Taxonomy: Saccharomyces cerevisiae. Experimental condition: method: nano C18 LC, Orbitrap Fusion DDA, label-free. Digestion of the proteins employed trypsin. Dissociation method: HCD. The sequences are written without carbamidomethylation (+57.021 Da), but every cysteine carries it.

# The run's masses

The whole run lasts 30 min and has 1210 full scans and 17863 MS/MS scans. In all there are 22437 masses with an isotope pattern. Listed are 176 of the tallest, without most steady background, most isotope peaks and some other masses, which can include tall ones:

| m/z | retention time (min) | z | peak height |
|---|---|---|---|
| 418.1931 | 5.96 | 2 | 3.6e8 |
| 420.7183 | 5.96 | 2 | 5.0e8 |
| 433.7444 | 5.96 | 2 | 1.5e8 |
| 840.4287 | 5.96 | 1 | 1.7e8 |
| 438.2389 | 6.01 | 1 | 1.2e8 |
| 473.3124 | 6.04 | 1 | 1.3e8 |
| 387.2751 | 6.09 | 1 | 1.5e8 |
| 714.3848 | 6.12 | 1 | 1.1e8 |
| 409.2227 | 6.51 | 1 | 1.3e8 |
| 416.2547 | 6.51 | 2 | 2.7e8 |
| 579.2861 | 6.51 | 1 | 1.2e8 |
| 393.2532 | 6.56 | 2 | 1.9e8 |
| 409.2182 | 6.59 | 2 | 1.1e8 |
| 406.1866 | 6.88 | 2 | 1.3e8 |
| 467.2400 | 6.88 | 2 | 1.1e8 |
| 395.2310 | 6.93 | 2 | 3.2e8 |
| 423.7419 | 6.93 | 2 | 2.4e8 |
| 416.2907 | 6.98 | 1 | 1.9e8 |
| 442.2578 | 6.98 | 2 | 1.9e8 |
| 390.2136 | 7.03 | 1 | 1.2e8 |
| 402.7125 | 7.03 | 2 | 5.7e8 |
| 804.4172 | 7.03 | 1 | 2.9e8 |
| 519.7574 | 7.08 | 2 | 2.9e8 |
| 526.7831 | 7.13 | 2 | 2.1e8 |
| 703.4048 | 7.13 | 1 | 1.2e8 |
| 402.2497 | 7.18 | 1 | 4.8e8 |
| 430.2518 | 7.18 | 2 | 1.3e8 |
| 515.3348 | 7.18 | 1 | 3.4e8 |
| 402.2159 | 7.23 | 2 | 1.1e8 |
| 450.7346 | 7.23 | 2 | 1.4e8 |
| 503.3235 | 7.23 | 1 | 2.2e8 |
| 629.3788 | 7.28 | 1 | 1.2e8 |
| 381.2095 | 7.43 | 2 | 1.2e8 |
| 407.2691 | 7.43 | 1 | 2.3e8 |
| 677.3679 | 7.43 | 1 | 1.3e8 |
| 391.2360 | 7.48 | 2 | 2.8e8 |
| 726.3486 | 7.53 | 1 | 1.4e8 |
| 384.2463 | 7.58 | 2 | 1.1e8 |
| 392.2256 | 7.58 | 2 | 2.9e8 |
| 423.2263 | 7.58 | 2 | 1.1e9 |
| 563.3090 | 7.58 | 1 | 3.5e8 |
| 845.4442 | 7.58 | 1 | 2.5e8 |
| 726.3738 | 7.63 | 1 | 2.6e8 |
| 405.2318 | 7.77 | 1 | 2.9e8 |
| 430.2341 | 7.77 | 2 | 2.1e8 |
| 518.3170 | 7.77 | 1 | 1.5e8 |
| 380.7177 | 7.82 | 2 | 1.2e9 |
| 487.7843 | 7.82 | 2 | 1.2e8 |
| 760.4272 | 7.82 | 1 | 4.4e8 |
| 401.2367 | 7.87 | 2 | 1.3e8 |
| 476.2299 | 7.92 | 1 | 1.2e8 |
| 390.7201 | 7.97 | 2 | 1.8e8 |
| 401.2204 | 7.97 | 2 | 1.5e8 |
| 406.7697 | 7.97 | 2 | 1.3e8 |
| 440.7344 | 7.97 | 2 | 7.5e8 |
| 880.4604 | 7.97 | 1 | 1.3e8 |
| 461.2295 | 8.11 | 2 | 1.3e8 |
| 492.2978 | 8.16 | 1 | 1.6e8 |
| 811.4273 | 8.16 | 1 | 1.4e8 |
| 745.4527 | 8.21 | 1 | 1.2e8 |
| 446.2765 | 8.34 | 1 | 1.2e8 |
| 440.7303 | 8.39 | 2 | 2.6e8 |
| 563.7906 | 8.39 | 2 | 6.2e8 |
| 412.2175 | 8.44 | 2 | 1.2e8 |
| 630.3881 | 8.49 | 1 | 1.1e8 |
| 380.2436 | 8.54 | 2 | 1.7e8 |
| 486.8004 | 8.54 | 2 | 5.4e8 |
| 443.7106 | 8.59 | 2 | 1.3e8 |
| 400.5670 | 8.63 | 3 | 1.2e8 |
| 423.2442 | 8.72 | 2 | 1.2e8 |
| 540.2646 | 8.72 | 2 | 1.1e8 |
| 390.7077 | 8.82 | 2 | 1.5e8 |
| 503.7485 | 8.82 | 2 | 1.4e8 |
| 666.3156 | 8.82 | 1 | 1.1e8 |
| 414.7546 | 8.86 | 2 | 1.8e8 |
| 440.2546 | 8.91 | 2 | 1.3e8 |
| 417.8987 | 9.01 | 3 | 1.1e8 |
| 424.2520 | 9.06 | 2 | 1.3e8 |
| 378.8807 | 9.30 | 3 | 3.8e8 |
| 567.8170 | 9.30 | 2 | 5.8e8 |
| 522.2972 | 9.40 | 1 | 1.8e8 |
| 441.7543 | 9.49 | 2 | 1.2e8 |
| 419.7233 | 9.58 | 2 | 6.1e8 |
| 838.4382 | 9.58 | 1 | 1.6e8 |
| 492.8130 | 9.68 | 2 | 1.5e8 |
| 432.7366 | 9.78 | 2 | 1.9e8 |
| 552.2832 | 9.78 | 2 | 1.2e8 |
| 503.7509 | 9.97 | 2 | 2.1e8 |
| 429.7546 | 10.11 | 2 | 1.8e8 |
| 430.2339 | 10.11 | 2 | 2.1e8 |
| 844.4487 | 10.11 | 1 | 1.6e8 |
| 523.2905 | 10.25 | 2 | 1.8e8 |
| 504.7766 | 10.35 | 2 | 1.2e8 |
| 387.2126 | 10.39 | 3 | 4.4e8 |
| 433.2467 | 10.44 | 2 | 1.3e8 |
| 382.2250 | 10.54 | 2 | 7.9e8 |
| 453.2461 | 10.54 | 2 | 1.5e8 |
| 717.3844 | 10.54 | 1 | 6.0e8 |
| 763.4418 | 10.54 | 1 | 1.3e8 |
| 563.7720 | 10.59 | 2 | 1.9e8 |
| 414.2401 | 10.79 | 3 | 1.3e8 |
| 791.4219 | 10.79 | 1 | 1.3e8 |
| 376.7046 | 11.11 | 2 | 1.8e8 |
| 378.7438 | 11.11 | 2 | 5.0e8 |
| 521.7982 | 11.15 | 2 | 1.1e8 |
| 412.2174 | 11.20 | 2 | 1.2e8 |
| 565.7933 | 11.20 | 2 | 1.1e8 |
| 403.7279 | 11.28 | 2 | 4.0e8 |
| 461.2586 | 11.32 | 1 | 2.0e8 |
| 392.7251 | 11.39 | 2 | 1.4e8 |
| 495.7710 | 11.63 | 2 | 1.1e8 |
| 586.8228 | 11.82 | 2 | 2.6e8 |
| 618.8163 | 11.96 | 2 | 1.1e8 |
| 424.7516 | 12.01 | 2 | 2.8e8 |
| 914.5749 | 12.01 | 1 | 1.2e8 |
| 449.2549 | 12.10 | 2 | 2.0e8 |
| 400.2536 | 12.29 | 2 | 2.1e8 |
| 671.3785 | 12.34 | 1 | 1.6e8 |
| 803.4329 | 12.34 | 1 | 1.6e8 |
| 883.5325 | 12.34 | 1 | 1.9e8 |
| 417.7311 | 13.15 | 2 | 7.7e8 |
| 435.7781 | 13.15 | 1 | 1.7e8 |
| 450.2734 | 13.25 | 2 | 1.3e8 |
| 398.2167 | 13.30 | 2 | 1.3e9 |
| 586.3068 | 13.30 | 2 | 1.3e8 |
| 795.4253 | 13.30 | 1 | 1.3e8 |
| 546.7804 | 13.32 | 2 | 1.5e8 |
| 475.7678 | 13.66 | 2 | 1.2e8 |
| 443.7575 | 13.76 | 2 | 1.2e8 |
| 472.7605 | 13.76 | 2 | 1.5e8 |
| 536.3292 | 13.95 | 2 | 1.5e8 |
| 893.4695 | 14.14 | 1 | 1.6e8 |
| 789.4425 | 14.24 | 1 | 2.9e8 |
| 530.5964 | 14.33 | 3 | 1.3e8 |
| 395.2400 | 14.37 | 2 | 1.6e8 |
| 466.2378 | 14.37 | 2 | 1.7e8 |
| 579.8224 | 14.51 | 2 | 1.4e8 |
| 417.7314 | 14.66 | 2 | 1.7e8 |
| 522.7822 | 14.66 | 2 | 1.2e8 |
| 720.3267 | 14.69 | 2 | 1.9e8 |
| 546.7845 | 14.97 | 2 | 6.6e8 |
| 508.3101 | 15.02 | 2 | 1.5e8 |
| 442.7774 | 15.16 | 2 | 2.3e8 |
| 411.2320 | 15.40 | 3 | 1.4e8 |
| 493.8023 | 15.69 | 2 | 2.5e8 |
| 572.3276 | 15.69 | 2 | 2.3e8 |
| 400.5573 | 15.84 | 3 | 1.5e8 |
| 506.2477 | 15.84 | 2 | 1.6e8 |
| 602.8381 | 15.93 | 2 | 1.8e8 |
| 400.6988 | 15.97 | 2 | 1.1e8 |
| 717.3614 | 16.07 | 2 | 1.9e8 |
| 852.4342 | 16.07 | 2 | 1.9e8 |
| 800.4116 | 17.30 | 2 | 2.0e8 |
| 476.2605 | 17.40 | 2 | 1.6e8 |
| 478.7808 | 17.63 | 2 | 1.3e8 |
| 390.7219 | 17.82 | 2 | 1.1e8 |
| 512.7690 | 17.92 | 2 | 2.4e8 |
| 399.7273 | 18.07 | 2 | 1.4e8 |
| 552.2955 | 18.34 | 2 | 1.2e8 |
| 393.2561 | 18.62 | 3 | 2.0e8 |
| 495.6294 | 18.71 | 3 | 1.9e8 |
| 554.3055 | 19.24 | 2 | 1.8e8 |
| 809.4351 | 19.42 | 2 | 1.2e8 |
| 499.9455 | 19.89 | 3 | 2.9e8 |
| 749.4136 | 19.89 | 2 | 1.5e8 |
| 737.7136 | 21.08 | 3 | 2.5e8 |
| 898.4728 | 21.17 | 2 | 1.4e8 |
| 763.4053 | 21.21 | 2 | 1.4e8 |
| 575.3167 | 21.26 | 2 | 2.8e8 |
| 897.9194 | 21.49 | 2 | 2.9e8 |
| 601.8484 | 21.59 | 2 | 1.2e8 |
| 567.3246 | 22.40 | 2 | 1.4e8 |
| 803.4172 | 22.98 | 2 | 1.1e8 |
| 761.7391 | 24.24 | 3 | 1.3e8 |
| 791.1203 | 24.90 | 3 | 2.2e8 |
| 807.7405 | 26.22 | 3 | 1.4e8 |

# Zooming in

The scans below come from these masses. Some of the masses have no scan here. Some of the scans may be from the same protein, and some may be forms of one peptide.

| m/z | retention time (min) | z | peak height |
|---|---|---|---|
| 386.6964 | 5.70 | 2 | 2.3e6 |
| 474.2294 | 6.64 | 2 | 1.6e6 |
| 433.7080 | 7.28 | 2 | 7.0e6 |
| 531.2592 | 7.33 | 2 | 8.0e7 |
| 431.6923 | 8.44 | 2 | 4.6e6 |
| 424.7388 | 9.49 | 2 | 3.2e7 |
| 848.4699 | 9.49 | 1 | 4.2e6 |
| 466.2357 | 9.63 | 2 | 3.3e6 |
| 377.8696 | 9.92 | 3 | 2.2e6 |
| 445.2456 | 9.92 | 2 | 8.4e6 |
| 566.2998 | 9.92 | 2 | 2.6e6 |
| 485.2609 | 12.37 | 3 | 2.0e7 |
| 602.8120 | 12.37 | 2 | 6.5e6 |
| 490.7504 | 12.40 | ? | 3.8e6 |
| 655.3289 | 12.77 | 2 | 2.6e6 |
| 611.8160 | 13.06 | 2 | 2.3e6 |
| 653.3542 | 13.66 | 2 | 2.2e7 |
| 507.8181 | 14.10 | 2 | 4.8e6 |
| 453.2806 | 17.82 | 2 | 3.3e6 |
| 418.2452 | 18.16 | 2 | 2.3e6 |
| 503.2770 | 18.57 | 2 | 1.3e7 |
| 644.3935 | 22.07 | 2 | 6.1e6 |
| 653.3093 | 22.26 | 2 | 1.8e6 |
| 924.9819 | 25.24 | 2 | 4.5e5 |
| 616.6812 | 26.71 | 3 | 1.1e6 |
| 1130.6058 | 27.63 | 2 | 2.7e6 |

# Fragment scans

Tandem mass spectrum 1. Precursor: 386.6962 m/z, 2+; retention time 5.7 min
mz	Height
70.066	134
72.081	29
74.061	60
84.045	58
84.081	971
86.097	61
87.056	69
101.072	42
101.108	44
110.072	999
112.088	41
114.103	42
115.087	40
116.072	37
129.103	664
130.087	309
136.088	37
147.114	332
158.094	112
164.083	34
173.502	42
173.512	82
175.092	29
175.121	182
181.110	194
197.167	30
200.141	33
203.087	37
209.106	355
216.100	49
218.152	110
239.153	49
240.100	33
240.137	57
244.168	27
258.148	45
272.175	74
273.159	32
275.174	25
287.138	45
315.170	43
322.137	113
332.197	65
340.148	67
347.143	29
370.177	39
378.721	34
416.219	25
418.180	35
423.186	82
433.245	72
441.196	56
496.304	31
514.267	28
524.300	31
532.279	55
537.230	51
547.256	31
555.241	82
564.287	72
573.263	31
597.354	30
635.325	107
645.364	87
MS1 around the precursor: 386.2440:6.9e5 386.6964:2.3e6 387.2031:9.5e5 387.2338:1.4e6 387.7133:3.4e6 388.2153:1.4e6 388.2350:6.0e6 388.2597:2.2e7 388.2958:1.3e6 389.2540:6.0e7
Ion assignments:
y1 +K 147.11
y2 +A 218.15
y3 +N 332.20
y4 +T 433.25
y5 +M 564.29
y6 +A 635.33
b2 +HA 209.11
b3 +M 340.15
b4 +T 441.20
b5 +N 555.24
y1-H2O 129.10
y1-NH3 130.09
y2-H2O 200.14
y3-NH3 315.17
y4-NH3 416.22
y5-NH3 547.26
b3-H2O 322.14
b4-H2O 423.19
b5-H2O 537.23
a2 181.11
AM-CO internal 175.09
AM internal 203.09
TN internal 216.10
TNA internal 287.14
MTN internal 347.14
AMTN internal 418.18
Imm-T 74.06
Imm-K-NH3 84.08
Imm-N 87.06
Imm-K 101.11
Imm-H 110.07
Hits:
* HAMTNAK (prob. 0.99)
Source protein: ATP synthase subunit d, mitochondrial (ATP7, P30902)

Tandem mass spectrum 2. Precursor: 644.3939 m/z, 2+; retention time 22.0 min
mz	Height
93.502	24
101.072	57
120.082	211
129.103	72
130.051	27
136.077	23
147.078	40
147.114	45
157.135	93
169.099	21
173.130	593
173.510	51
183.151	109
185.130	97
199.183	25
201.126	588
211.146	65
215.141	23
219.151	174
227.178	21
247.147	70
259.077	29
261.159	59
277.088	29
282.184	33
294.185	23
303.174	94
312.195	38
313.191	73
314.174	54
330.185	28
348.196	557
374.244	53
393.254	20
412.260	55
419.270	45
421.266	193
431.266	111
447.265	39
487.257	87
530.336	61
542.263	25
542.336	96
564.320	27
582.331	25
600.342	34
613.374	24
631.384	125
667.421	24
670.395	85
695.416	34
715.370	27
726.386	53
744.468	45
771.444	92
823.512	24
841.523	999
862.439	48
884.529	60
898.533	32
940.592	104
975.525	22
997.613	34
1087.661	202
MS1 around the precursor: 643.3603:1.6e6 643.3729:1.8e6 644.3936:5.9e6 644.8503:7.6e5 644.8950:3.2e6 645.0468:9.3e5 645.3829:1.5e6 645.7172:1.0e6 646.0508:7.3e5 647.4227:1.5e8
Ion assignments:
y1 +K 147.11
y4 +GGI 374.24
y5 +G 431.27
y6 +V 530.34
y7 +T 631.38
y8 +L 744.47
y9 +P 841.52
y9++ 421.27
y10 +V 940.59
y11 +F 1087.66
b2 +TV 201.13
b3 +F 348.20
b4 +V 447.27
y1-H2O 129.10
y7-H2O 613.37
y9-H2O 823.51
y9-H2O++ 412.26
b3-H2O 330.19
a2 173.13
a4 419.27
PL-CO internal 183.15
PL internal 211.15
LT internal 215.14
VF-CO internal 219.15
VF internal 247.15
PLT-H2O internal 294.19
PLT internal 312.20
Imm-F 120.08
Hits:
* TVFVPLTVGGGIK (prob. 0.99)
Source protein: Imidazole glycerol phosphate synthase hisHF (HIS7, P33734)

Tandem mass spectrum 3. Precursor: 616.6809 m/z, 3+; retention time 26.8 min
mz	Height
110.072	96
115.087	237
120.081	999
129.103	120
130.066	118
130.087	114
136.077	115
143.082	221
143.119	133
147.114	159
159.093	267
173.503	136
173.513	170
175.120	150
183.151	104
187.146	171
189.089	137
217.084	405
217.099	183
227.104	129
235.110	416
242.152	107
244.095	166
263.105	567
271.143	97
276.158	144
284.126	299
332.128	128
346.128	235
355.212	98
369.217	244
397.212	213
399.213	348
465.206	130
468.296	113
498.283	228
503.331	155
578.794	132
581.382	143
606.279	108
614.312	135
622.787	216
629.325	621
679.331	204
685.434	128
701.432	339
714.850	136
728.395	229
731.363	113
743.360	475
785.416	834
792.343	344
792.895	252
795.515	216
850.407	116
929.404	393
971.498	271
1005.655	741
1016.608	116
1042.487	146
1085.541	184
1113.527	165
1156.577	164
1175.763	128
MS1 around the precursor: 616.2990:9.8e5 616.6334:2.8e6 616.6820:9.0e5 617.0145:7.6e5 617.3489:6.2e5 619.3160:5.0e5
Ion assignments:
y1 +K 147.11
y3 +AH 355.21
y4 +L 468.30
y5 +L 581.38
y7 +TI 795.52
y9 +PL 1005.66
y9++ 503.33
y11 +GL 1175.76
y13++ +PE 701.43
b2 +TD 217.08
b3 +E 346.13
y1-H2O 129.10
y1-NH3 130.09
a2 189.09
PEG internal 284.13
PEGL internal 397.21
Imm-H 110.07
Hits:
* TDETPEGLPLTILLAHK (prob. 0.99)
Source protein: S-adenosylmethionine synthase 2 (SAM2, P19358) (or a close relative)

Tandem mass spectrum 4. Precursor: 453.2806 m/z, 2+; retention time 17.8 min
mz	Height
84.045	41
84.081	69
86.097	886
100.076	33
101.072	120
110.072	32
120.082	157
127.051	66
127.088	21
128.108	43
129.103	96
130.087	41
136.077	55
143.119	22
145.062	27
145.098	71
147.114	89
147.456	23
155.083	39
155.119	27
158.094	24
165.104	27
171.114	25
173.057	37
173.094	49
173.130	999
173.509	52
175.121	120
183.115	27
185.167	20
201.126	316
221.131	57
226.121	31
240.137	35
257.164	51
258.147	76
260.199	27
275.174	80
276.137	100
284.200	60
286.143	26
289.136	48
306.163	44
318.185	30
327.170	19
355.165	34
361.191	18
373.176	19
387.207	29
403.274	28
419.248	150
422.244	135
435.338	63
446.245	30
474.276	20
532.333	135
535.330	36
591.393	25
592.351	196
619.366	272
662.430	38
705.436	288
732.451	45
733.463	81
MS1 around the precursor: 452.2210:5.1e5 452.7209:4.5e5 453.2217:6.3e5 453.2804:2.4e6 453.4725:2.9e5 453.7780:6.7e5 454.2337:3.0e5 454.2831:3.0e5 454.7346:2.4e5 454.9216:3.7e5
Ion assignments:
y1 +K 147.11
y2 +Q 275.17
y3 +F 422.24
y4 +I 535.33
y5 +G 592.35
y6 +I 705.44
b2 +TV 201.13
y1-H2O 129.10
y1-NH3 130.09
y2-H2O 257.16
y2-NH3 258.15
b2-H2O 183.12
a2 173.13
IG-CO internal 143.12
IG internal 171.11
FQ internal 276.14
IGI internal 284.20
GIF internal 318.19
GIFQ internal 446.25
Imm-Q-NH3 84.05
Imm-K-NH3 84.08
Imm-L/I 86.10
Imm-Q 101.07
Imm-F 120.08
Hits:
* TVIGIFQK (prob. 0.99)
Source protein: Phosphatidylinositol transfer protein SFH5 (SFH5, P47008)

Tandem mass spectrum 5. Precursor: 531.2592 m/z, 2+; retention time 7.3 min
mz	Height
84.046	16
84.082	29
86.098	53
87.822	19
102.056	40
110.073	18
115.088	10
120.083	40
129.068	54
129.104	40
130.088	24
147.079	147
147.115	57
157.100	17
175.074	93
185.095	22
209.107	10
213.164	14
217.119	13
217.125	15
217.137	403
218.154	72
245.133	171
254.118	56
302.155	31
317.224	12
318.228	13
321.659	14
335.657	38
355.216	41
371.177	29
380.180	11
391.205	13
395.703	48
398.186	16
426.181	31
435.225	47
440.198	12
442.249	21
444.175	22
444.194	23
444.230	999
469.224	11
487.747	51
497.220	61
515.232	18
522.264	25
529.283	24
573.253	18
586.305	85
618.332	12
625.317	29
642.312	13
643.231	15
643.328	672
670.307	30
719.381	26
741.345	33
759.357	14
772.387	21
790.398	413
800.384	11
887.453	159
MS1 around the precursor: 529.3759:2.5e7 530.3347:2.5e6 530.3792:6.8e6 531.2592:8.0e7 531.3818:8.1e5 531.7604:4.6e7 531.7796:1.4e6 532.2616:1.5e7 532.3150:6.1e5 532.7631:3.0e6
Ion assignments:
y1 +K 147.12
y2 +A 218.15
y3 +H 355.22
y4 +S 442.25
y5 +S 529.28
y6 +G 586.31
y7 +G 643.33
y8 +F 790.40
y8++ 395.70
y9 +P 887.45
y9++ 444.23
y10++ +S 487.75
b2 +SS 175.07
y1-H2O 129.10
y1-NH3 130.09
y7-H2O 625.32
y8-H2O 772.39
y9-H2O++ 435.23
b3-H2O 254.12
b6-H2O 515.23
a2 147.08
prec-H2O++ 522.26
SP-CO internal 157.10
SP internal 185.10
HA internal 209.11
PF-CO internal 217.14
PF internal 245.13
PFG internal 302.16
Imm-K-NH3 84.08
Imm-H 110.07
Imm-F 120.08
Hits:
* SSPFGGSSHAK (prob. 0.99)
Source protein: Small ribosomal subunit protein uS12A (RPS23A, P0CX29)

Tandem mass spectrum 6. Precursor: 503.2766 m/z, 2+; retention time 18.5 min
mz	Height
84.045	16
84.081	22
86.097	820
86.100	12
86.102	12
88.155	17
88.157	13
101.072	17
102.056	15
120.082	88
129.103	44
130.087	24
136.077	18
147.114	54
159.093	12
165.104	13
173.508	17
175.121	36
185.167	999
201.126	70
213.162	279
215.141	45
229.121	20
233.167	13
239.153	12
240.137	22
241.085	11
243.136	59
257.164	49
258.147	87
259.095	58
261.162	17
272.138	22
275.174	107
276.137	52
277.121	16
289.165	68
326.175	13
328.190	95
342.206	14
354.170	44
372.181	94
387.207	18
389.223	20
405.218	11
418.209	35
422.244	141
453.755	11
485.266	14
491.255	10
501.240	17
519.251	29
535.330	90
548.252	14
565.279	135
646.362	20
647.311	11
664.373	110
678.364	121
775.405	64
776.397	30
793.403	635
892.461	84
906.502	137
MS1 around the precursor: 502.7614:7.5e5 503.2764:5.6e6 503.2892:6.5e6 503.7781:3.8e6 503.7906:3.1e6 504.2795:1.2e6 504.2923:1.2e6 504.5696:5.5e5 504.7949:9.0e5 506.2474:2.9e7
Ion assignments:
y1 +R 175.12
y2 +N 289.17
y3 +E 418.21
y4 +F 565.28
y5 +I 678.36
y7 +VD 892.46
b2 +IV 213.16
b3 +D 328.19
y2-NH3 272.14
y4-NH3 548.25
a2 185.17
DI-CO internal 201.13
DI internal 229.12
IF-CO internal 233.17
IF internal 261.16
FE internal 277.12
Imm-E-H2O 84.05
Imm-L/I 86.10
Imm-E 102.06
Imm-F 120.08
Hits:
* IVDIFENR (prob. 0.99)
Source protein: Elongation factor 1-gamma 1 (CAM1, P29547)

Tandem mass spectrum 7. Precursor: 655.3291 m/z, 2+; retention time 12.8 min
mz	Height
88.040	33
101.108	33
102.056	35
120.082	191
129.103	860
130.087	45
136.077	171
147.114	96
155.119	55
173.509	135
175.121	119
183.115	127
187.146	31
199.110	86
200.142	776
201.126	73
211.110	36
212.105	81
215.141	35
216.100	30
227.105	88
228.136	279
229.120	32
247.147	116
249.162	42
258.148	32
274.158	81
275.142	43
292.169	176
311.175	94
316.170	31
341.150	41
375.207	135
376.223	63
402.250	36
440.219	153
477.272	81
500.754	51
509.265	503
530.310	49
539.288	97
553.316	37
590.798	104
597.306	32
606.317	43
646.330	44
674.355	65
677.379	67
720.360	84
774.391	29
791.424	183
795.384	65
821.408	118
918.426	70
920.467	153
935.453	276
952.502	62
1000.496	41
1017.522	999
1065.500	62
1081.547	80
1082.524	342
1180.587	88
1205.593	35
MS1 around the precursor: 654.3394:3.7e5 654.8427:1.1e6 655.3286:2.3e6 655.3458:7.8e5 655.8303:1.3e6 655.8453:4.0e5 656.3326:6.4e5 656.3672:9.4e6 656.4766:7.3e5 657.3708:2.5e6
Ion assignments:
y1 +K 147.11
y3 +TQ 376.22
y4 +T 477.27
y5 +E 606.32
y6 +N 720.36
y7 +T 821.41
y8 +N 935.45
y9 +F 1082.52
b2 +NL 228.14
b3 +F 375.21
y1-H2O 129.10
y1-NH3 130.09
y2-NH3 258.15
y8-NH3 918.43
y9-NH3 1065.50
b2-NH3 211.11
a2 200.14
prec-H2O++ 646.33
Imm-K 101.11
Imm-E 102.06
Imm-F 120.08
Hits:
* NLFNTNETTQK (prob. 0.99)
Source protein: Mitochondrial 2-oxodicarboxylate carrier 2 (ODC2, Q99297)

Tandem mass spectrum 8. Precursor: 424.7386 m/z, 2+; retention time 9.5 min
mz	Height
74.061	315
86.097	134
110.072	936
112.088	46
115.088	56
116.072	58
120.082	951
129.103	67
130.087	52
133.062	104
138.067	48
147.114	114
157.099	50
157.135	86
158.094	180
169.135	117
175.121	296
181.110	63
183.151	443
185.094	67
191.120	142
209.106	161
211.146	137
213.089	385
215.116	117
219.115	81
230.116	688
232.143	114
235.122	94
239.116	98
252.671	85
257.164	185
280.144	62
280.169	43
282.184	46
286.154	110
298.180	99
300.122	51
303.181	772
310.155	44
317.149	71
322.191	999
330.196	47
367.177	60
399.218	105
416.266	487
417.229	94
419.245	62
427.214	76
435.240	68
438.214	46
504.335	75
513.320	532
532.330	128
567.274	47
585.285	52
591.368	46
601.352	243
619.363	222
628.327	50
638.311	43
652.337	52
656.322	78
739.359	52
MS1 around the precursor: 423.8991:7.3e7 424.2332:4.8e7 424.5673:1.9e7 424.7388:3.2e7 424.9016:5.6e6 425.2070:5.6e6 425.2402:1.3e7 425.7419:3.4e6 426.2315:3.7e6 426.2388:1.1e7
Ion assignments:
y1 +R 175.12
y2 +F 322.19
y4 +PI 532.33
y5 +S 619.36
b2 +QT 230.12
b3 +S 317.15
y1-NH3 158.09
y5-H2O 601.35
b2-NH3 213.09
b3-NH3 300.12
SPI-H2O internal 280.17
SPI internal 298.18
Imm-T 74.06
Imm-L/I 86.10
Imm-R-NH3 112.09
Imm-F 120.08
Hits:
* QTSPIFR (prob. 0.85)
* anything else (prob. 0.15)
Source protein: E4 ubiquitin-protein ligase UFD2 (UFD2, P54860)

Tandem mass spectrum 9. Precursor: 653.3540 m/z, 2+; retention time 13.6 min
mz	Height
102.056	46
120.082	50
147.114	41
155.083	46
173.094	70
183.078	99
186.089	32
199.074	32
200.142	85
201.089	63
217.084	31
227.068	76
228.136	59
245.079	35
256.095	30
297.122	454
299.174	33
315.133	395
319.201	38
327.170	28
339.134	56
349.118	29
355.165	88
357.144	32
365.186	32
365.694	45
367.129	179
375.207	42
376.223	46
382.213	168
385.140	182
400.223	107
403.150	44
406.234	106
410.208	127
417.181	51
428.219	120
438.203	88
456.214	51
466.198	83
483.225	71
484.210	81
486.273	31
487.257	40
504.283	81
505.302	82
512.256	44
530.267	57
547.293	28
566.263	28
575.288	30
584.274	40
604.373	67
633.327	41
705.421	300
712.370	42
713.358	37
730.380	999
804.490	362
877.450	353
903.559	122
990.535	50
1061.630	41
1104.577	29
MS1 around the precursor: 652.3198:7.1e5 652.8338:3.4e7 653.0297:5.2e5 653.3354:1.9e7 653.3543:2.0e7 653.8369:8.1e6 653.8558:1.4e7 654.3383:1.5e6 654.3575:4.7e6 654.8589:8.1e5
Ion assignments:
y1 +K 147.11
y3 +TA 319.20
y4 +S 406.23
y5 +V 505.30
y6 +V 604.37
y7 +T 705.42
y8 +V 804.49
y9 +V 903.56
y11 +GT 1061.63
b2 +ED 245.08
b4 +GT 403.15
y2-H2O 200.14
b2-H2O 227.07
b4-H2O 385.14
b5-H2O 484.21
a1 102.06
a2 217.08
Hits:
* EDGTVVTVVSTAK (prob. 0.99)
Source protein: Large ribosomal subunit protein eL22A (RPL22A, P05749)

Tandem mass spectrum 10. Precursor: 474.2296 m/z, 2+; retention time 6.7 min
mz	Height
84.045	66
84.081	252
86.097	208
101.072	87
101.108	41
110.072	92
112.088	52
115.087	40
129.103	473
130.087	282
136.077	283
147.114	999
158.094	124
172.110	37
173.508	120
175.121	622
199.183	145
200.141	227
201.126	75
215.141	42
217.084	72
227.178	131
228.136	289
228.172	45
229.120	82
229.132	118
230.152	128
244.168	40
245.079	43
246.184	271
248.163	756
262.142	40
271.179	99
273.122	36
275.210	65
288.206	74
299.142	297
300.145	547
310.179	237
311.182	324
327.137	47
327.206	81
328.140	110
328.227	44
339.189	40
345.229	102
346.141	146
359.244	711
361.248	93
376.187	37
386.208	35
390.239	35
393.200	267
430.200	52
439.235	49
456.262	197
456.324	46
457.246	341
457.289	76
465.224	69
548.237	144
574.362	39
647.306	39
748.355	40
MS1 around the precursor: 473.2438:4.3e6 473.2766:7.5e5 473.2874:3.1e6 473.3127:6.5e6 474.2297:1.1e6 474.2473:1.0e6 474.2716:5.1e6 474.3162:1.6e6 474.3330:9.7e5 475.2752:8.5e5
Ion assignments:
y1 +K 147.11
y2 +D 262.14
y3 +N 376.19
y5 +GD 548.24
y6 +V 647.31
y7 +T 748.36
b5 457.25
y1-H2O 129.10
y1-NH3 130.09
b5-H2O 439.24
a1 101.07
a2 172.11
prec-H2O++ 465.22
Imm-Q-NH3 84.05
Imm-K-NH3 84.08
Imm-K 101.11
Hits:
* QATVGDNDK (prob. 0.99)
Source protein: Acyl-CoA-binding protein (ACB1, P31787)

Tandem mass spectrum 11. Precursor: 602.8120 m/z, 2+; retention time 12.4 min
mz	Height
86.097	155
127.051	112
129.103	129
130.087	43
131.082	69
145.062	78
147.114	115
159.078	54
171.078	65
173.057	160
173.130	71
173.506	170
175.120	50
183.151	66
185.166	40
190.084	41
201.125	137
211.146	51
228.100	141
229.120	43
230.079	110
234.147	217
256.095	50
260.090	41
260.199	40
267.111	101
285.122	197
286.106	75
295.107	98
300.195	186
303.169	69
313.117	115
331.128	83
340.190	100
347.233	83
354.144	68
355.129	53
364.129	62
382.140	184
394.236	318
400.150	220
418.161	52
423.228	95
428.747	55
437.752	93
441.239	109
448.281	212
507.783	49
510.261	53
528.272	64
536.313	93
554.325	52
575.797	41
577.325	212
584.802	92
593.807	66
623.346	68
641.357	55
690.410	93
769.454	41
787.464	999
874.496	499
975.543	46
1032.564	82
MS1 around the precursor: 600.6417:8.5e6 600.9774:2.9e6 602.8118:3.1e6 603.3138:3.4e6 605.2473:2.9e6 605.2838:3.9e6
Ion assignments:
y1 +K 147.11
y2 +S 234.15
y3 +I 347.23
y4 +T 448.28
y5 +E 577.33
y6 +I 690.41
y7 +P 787.46
y7++ 394.24
y8 +S 874.50
y8++ 437.75
y9 +T 975.54
y10 +G 1032.56
b2 +GD 173.06
b3 +G 230.08
b4 +T 331.13
b5 +S 418.16
y1-H2O 129.10
y1-NH3 130.09
y7-H2O 769.45
y8-H2O++ 428.75
y10-H2O++ 507.78
b4-H2O 313.12
b5-H2O 400.15
a2 145.06
prec-H2O++ 593.81
GT-CO internal 131.08
GT internal 159.08
IS-CO internal 173.13
PI-CO internal 183.15
IS internal 201.13
PI internal 211.15
PIE internal 340.19
PIET internal 441.24
PIETI internal 554.33
PIETIS internal 641.36
Imm-L/I 86.10
Hits:
* GDGTSPIETISK (prob. 0.99)
Source protein: Imidazole glycerol phosphate synthase hisHF (HIS7, P33734)

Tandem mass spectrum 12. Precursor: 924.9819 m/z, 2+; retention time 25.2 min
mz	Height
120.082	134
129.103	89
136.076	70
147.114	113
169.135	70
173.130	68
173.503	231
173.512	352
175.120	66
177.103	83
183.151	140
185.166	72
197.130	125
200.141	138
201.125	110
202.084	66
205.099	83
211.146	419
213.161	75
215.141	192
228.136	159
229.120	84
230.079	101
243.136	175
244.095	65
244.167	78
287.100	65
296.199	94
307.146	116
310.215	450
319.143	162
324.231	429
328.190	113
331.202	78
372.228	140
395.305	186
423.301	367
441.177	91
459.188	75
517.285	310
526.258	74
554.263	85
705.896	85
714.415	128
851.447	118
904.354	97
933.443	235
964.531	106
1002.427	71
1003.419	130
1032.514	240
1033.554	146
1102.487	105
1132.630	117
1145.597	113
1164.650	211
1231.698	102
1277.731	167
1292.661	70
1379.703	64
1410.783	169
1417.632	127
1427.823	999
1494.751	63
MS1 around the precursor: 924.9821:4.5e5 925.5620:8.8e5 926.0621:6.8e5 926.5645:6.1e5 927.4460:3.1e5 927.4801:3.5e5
Ion assignments:
y1 +K 147.11
y2 +C 307.15
y4 +PI 517.29
y8 933.44
y9 +V 1032.51
y10 +I 1145.60
y11 +F 1292.66
y12 +S 1379.70
b2 +EI 243.14
y1-H2O 129.10
a2 215.14
Imm-F 120.08
Hits:
* EIINSFIVAETDPICK (prob. 0.99)
Source protein: Coatomer subunit beta (SEC26, P41810)

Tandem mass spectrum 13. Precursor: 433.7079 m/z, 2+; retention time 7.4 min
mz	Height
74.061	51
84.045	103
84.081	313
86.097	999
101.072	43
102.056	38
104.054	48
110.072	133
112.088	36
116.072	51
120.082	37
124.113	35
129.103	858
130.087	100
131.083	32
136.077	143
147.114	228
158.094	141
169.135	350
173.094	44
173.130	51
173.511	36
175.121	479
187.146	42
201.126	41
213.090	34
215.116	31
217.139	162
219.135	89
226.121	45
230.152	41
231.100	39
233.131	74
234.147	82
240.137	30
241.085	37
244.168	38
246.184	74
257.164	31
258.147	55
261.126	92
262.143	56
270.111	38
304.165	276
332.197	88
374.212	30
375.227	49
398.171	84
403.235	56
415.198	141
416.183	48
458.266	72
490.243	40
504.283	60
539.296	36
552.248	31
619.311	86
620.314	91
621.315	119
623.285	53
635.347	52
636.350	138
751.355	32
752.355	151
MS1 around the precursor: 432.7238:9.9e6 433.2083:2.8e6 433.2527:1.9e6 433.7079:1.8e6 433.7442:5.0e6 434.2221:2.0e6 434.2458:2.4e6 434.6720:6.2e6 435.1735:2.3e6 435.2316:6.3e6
Ion assignments:
y1 +R 175.12
y4 +DFD 552.25
y5 +A 623.29
y1-NH3 158.09
b2-H2O 226.12
Imm-K-NH3 84.08
Imm-R-NH3 112.09
Imm-F 120.08
Hits:
* DKADFDR (prob. 0.90)
Source protein: D-2-hydroxyglutarate--pyruvate transhydrogenase DLD3 (DLD3, P39976)

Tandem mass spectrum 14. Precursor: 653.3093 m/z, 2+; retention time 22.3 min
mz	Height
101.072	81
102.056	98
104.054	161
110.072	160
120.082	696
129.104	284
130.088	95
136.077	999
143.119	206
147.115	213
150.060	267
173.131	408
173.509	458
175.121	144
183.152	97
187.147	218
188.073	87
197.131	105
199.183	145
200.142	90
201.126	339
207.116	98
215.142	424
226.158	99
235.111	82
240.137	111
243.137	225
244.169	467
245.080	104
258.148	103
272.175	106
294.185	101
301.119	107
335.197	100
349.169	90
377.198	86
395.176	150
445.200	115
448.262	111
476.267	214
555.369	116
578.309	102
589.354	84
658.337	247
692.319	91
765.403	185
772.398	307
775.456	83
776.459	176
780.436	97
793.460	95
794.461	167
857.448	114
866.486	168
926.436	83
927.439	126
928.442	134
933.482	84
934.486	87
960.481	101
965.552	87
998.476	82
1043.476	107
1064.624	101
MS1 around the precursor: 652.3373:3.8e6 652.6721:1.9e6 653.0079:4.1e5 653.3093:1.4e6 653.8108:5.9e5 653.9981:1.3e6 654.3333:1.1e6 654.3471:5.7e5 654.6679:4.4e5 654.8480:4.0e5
Ion assignments:
y1 +M 150.06
b2 +SL 201.13
b4 +ED 445.20
b11 1043.48
a2 173.13
Imm-Q 101.07
Imm-E 102.06
Imm-M 104.05
Hits:
* SLEDLGAGDQGIM (prob. 0.45)
* anything else (prob. 0.55)
Source protein: S-adenosylmethionine synthase 2 (SAM2, P19358), if the peptide is right

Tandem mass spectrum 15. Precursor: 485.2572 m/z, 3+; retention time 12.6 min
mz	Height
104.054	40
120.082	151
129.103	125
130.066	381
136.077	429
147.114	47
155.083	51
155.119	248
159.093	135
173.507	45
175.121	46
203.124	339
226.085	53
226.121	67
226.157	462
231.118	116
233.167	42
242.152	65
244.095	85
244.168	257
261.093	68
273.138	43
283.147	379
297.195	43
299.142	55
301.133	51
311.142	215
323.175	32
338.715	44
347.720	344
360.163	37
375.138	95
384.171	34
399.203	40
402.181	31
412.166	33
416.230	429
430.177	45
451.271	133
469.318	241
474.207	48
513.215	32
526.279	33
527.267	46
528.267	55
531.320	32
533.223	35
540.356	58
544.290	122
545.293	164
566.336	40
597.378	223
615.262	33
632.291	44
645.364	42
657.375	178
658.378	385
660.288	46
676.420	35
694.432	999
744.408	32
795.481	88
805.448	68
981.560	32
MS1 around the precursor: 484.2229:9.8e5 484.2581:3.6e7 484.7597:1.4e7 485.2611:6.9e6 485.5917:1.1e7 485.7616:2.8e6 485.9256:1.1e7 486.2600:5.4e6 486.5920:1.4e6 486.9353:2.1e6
Ion assignments: no ion series assigned
Hits: unknown

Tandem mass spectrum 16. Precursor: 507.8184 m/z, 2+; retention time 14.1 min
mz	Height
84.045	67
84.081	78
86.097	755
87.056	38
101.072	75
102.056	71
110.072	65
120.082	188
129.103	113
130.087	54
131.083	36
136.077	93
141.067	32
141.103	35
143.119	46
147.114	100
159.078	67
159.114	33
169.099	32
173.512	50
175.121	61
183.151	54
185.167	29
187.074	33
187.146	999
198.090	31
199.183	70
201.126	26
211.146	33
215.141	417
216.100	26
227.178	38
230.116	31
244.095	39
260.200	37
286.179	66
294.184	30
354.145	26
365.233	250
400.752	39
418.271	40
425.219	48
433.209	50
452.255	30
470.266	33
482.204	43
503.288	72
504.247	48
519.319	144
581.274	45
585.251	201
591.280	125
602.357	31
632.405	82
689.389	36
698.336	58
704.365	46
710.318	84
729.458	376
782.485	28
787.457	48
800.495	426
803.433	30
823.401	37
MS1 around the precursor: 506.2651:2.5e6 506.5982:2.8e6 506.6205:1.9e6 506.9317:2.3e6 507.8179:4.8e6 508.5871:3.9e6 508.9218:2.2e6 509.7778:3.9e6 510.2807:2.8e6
Ion assignments:
y1 +K 147.11
y2 +I 260.20
y4 +GT 418.27
y5 +T 519.32
y6 +I 632.41
y7 +P 729.46
y7++ 365.23
y8 +A 800.50
y8++ 400.75
b2 +TI 215.14
b3 +A 286.18
y1-H2O 129.10
y1-NH3 130.09
y8-H2O 782.49
a2 187.15
TG-CO internal 131.08
TG-H2O internal 141.07
AP-CO internal 141.10
TG internal 159.08
AP internal 169.10
PI-CO internal 183.15
PI internal 211.15
PITGT internal 470.27
Imm-K-NH3 84.08
Imm-L/I 86.10
Hits:
* TIAPITGTIK (prob. 0.99)
Source protein: Cytochrome c oxidase subunit 9, mitochondrial (COX9, P07255)

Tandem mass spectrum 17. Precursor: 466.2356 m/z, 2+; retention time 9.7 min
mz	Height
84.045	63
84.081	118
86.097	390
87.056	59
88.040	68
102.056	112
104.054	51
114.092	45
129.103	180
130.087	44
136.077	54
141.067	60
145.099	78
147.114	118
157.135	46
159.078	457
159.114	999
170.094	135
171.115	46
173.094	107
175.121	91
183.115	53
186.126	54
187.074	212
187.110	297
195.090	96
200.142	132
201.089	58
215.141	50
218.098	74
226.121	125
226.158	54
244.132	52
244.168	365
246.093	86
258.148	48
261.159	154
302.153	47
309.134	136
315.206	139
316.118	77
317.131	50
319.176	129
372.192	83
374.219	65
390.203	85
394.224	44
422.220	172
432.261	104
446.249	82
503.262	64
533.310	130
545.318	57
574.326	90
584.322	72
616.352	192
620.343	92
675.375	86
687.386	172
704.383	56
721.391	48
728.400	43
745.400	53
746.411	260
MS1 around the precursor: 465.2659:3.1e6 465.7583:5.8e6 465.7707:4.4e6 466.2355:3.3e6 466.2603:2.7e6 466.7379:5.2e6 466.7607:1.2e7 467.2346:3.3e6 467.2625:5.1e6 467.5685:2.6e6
Ion assignments:
y1 +K 147.11
y2 +P 244.17
y3 +A 315.21
y4 +M 446.25
y5 +V 545.32
y6 +A 616.35
y7 +E 745.40
b2 +DA 187.07
b3 +E 316.12
y1-H2O 129.10
y1-NH3 130.09
y2-H2O 226.16
a1 88.04
a2 159.08
Imm-E-H2O 84.05
Imm-K-NH3 84.08
Imm-E 102.06
Imm-M 104.05
Hits:
* DAEAVMAPK (prob. 0.99)
Source protein: Protein MRH1 (MRH1, Q12117)

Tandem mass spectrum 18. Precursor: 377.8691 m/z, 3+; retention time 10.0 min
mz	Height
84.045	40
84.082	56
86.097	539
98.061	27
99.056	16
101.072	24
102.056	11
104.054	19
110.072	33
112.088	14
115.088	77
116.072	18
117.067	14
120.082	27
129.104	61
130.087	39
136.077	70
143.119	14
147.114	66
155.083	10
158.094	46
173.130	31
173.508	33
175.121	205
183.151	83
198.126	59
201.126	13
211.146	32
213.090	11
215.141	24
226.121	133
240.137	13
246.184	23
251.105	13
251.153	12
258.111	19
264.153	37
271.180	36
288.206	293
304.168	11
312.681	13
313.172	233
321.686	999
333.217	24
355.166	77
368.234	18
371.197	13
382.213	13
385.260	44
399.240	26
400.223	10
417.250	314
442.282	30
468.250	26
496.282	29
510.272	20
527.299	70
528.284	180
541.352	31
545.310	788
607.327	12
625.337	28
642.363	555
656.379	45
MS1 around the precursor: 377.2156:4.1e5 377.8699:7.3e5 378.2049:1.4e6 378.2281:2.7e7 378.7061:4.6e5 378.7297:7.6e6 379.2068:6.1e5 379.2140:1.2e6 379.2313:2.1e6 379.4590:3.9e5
Ion assignments:
y1 +R 175.12
y2 +I 288.21
y3 +P 385.26
y4 +G 442.28
y1-NH3 158.09
y2-NH3 271.18
y3-NH3 368.23
b2-H2O 240.14
a1 102.06
Imm-E-H2O 84.05
Imm-K-NH3 84.08
Imm-L/I 86.10
Imm-M 104.05
Imm-R-NH3 112.09
Hits:
* EKVDSMGPIR (prob. 0.90)
Source protein: Chorismate synthase ARO2 (ARO2, P28777)

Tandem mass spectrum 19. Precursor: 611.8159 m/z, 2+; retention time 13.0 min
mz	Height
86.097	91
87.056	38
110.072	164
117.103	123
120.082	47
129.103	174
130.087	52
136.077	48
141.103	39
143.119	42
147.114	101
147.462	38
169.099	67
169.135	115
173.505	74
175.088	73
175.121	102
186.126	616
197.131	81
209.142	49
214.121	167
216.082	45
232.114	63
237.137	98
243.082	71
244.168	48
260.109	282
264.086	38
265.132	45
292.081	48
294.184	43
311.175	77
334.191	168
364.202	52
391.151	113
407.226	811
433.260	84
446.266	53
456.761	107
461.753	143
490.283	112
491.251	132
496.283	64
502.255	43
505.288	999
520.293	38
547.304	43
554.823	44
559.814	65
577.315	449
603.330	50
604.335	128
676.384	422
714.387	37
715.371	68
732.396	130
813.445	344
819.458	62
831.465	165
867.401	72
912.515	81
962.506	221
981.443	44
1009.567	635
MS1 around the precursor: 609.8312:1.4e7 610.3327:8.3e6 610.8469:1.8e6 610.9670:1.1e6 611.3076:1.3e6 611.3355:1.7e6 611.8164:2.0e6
Ion assignments:
y1 +K 147.11
y2 +F 294.18
y7 867.40
y8 +N 981.44
y1-H2O 129.10
y1-NH3 130.09
Imm-L/I 86.10
Imm-N 87.06
Imm-F 120.08
Hits:
* KLNPMESEFK (prob. 0.90)
Source protein: Amidophosphoribosyltransferase (ADE4, P04046)

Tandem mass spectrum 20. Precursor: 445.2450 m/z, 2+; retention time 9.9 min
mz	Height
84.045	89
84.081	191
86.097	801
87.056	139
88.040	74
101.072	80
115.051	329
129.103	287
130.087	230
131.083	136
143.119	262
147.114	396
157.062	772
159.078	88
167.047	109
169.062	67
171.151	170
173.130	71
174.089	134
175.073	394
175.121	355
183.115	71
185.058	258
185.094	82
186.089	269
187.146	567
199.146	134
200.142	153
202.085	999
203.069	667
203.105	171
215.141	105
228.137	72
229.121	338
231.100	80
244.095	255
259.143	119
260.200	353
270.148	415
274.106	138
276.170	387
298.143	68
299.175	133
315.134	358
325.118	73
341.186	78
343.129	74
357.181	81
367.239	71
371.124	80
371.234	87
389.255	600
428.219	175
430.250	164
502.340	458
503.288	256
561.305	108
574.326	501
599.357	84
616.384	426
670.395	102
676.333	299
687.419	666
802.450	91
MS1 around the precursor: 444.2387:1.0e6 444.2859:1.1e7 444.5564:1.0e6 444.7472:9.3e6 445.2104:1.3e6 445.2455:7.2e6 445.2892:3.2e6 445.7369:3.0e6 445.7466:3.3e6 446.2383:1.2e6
Ion assignments:
y1 +R 175.12
y2 +T 276.17
y3 +I 389.26
y4 +L 502.34
y5 +N 616.38
y6 +A 687.42
y7 +D 802.45
b2 +SD 203.07
b3 +A 274.11
y2-NH3 259.14
y5-NH3 599.36
y6-NH3 670.40
b2-H2O 185.06
b4-NH3 371.12
a2 175.07
ANL internal 299.18
Imm-L/I 86.10
Imm-N 87.06
Imm-D 88.04
Hits:
* SDANLITR (prob. 0.99)
Source protein: Homoserine kinase (THR1, P17423)

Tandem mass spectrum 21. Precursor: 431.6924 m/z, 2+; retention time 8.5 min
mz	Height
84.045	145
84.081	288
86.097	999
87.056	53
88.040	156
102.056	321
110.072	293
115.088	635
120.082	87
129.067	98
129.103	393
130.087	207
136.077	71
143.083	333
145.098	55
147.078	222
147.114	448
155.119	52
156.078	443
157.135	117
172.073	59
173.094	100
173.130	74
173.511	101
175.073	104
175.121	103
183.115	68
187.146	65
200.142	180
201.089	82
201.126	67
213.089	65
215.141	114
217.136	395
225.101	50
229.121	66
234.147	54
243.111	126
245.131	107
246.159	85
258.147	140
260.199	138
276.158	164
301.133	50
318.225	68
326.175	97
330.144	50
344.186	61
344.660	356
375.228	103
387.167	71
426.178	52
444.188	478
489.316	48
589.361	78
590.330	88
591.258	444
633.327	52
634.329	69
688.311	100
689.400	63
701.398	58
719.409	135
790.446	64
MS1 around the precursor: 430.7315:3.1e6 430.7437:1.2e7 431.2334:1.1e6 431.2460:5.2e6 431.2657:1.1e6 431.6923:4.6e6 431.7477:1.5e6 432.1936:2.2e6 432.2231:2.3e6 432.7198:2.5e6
Against scan 5, the neutral mass is about 199.13 Da lighter. Shared peaks include scan 5's b2. Moved by the same mass: scan 5's y3 to 156.08 (y1 here), y4 to 243.11 (y2 here), y5 to 330.14 (y3 here), y6 to 387.17 (y4 here), y7 to 444.19 (y5 here).
Ion assignments:
y1 +H 156.08
y2 +S 243.11
y3 +S 330.14
y4 +G 387.17
y5 +G 444.19
y6 +F 591.26
y7 +P 688.31
y7++ 344.66
b2 +SS 175.07
y2-H2O 225.10
y5-H2O 426.18
a2 147.08
Imm-H 110.07
Imm-F 120.08
Hits:
* SSPFGGSSH (prob. 0.99)
Source protein: Small ribosomal subunit protein uS12A (RPS23A, P0CX29)

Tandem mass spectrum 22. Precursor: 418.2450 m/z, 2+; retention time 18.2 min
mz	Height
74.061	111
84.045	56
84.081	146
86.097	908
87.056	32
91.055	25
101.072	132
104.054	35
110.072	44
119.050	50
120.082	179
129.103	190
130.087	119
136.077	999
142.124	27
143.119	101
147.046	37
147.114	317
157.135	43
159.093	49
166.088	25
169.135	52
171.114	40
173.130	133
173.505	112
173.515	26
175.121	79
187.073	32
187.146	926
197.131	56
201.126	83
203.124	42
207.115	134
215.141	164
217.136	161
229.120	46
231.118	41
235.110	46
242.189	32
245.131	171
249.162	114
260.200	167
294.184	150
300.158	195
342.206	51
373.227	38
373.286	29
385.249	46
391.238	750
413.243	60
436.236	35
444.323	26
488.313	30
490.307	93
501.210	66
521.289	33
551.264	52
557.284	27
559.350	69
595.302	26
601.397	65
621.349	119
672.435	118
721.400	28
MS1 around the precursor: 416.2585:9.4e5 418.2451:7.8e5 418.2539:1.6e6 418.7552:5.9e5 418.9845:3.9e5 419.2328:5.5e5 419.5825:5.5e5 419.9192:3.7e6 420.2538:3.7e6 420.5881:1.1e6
Ion assignments:
y1 +K 147.11
y2 +F 294.18
y3 +P 391.24
y4 +V 490.31
y5 +M 621.35
b2 +TL 215.14
y1-H2O 129.10
y1-NH3 130.09
y3-H2O 373.23
b2-H2O 197.13
a1 74.06
a2 187.15
MV-CO internal 203.12
PF-CO internal 217.14
MV internal 231.12
PF internal 245.13
Imm-K-NH3 84.08
Imm-L/I 86.10
Imm-M 104.05
Imm-F 120.08
Hits:
* TLMVPFK (prob. 0.99)
Source protein: Uncharacterized isomerase YHI9 (YHI9, P38765)

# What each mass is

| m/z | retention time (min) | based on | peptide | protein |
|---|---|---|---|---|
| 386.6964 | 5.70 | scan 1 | HAMTNAK | ATP7 |
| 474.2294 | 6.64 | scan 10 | QATVGDNDK | ACB1 |
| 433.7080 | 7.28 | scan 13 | DKADFDR | DLD3 |
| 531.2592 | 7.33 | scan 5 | SSPFGGSSHAK | RPS23A |
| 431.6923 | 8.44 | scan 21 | SSPFGGSSH | RPS23A |
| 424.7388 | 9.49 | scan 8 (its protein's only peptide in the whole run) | QTSPIFR | UFD2 (rests on one peptide) |
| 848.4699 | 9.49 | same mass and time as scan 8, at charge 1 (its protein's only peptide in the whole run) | QTSPIFR | UFD2 (rests on one peptide) |
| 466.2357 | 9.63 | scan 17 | DAEAVMAPK | MRH1 |
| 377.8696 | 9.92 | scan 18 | EKVDSMGPIR | ARO2 |
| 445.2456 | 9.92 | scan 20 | SDANLITR | THR1 |
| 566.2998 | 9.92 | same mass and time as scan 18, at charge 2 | EKVDSMGPIR | ARO2 |
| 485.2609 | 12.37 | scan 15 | unknown | - |
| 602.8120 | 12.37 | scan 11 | GDGTSPIETISK | HIS7 |
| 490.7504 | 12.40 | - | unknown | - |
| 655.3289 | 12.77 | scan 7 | NLFNTNETTQK | ODC2 |
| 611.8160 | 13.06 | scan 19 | KLNPMESEFK | ADE4 |
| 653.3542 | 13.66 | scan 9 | EDGTVVTVVSTAK | RPL22A |
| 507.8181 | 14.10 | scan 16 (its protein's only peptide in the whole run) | TIAPITGTIK | COX9 (rests on one peptide) |
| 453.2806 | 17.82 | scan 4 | TVIGIFQK | SFH5 |
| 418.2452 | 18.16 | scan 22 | TLMVPFK | YHI9 |
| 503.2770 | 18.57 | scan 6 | IVDIFENR | CAM1 |
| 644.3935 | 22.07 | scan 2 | TVFVPLTVGGGIK | HIS7 |
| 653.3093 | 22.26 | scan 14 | SLEDLGAGDQGIM (only a guess) | SAM2, if the peptide is right |
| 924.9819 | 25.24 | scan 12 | EIINSFIVAETDPICK | SEC26 |
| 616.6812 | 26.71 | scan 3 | TDETPEGLPLTILLAHK | SAM2 (or a close relative) |
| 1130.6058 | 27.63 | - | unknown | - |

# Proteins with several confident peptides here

- Scans 2 and 11: 2 peptides of Imidazole glycerol phosphate synthase hisHF (HIS7, P33734). These scans cover residues 322-334 and 381-392 of its 552 residues.
- Scans 5 and 21: 2 peptides of Small ribosomal subunit protein uS12A (RPS23A, P0CX29). These scans cover residues 40-50 of its 145 residues.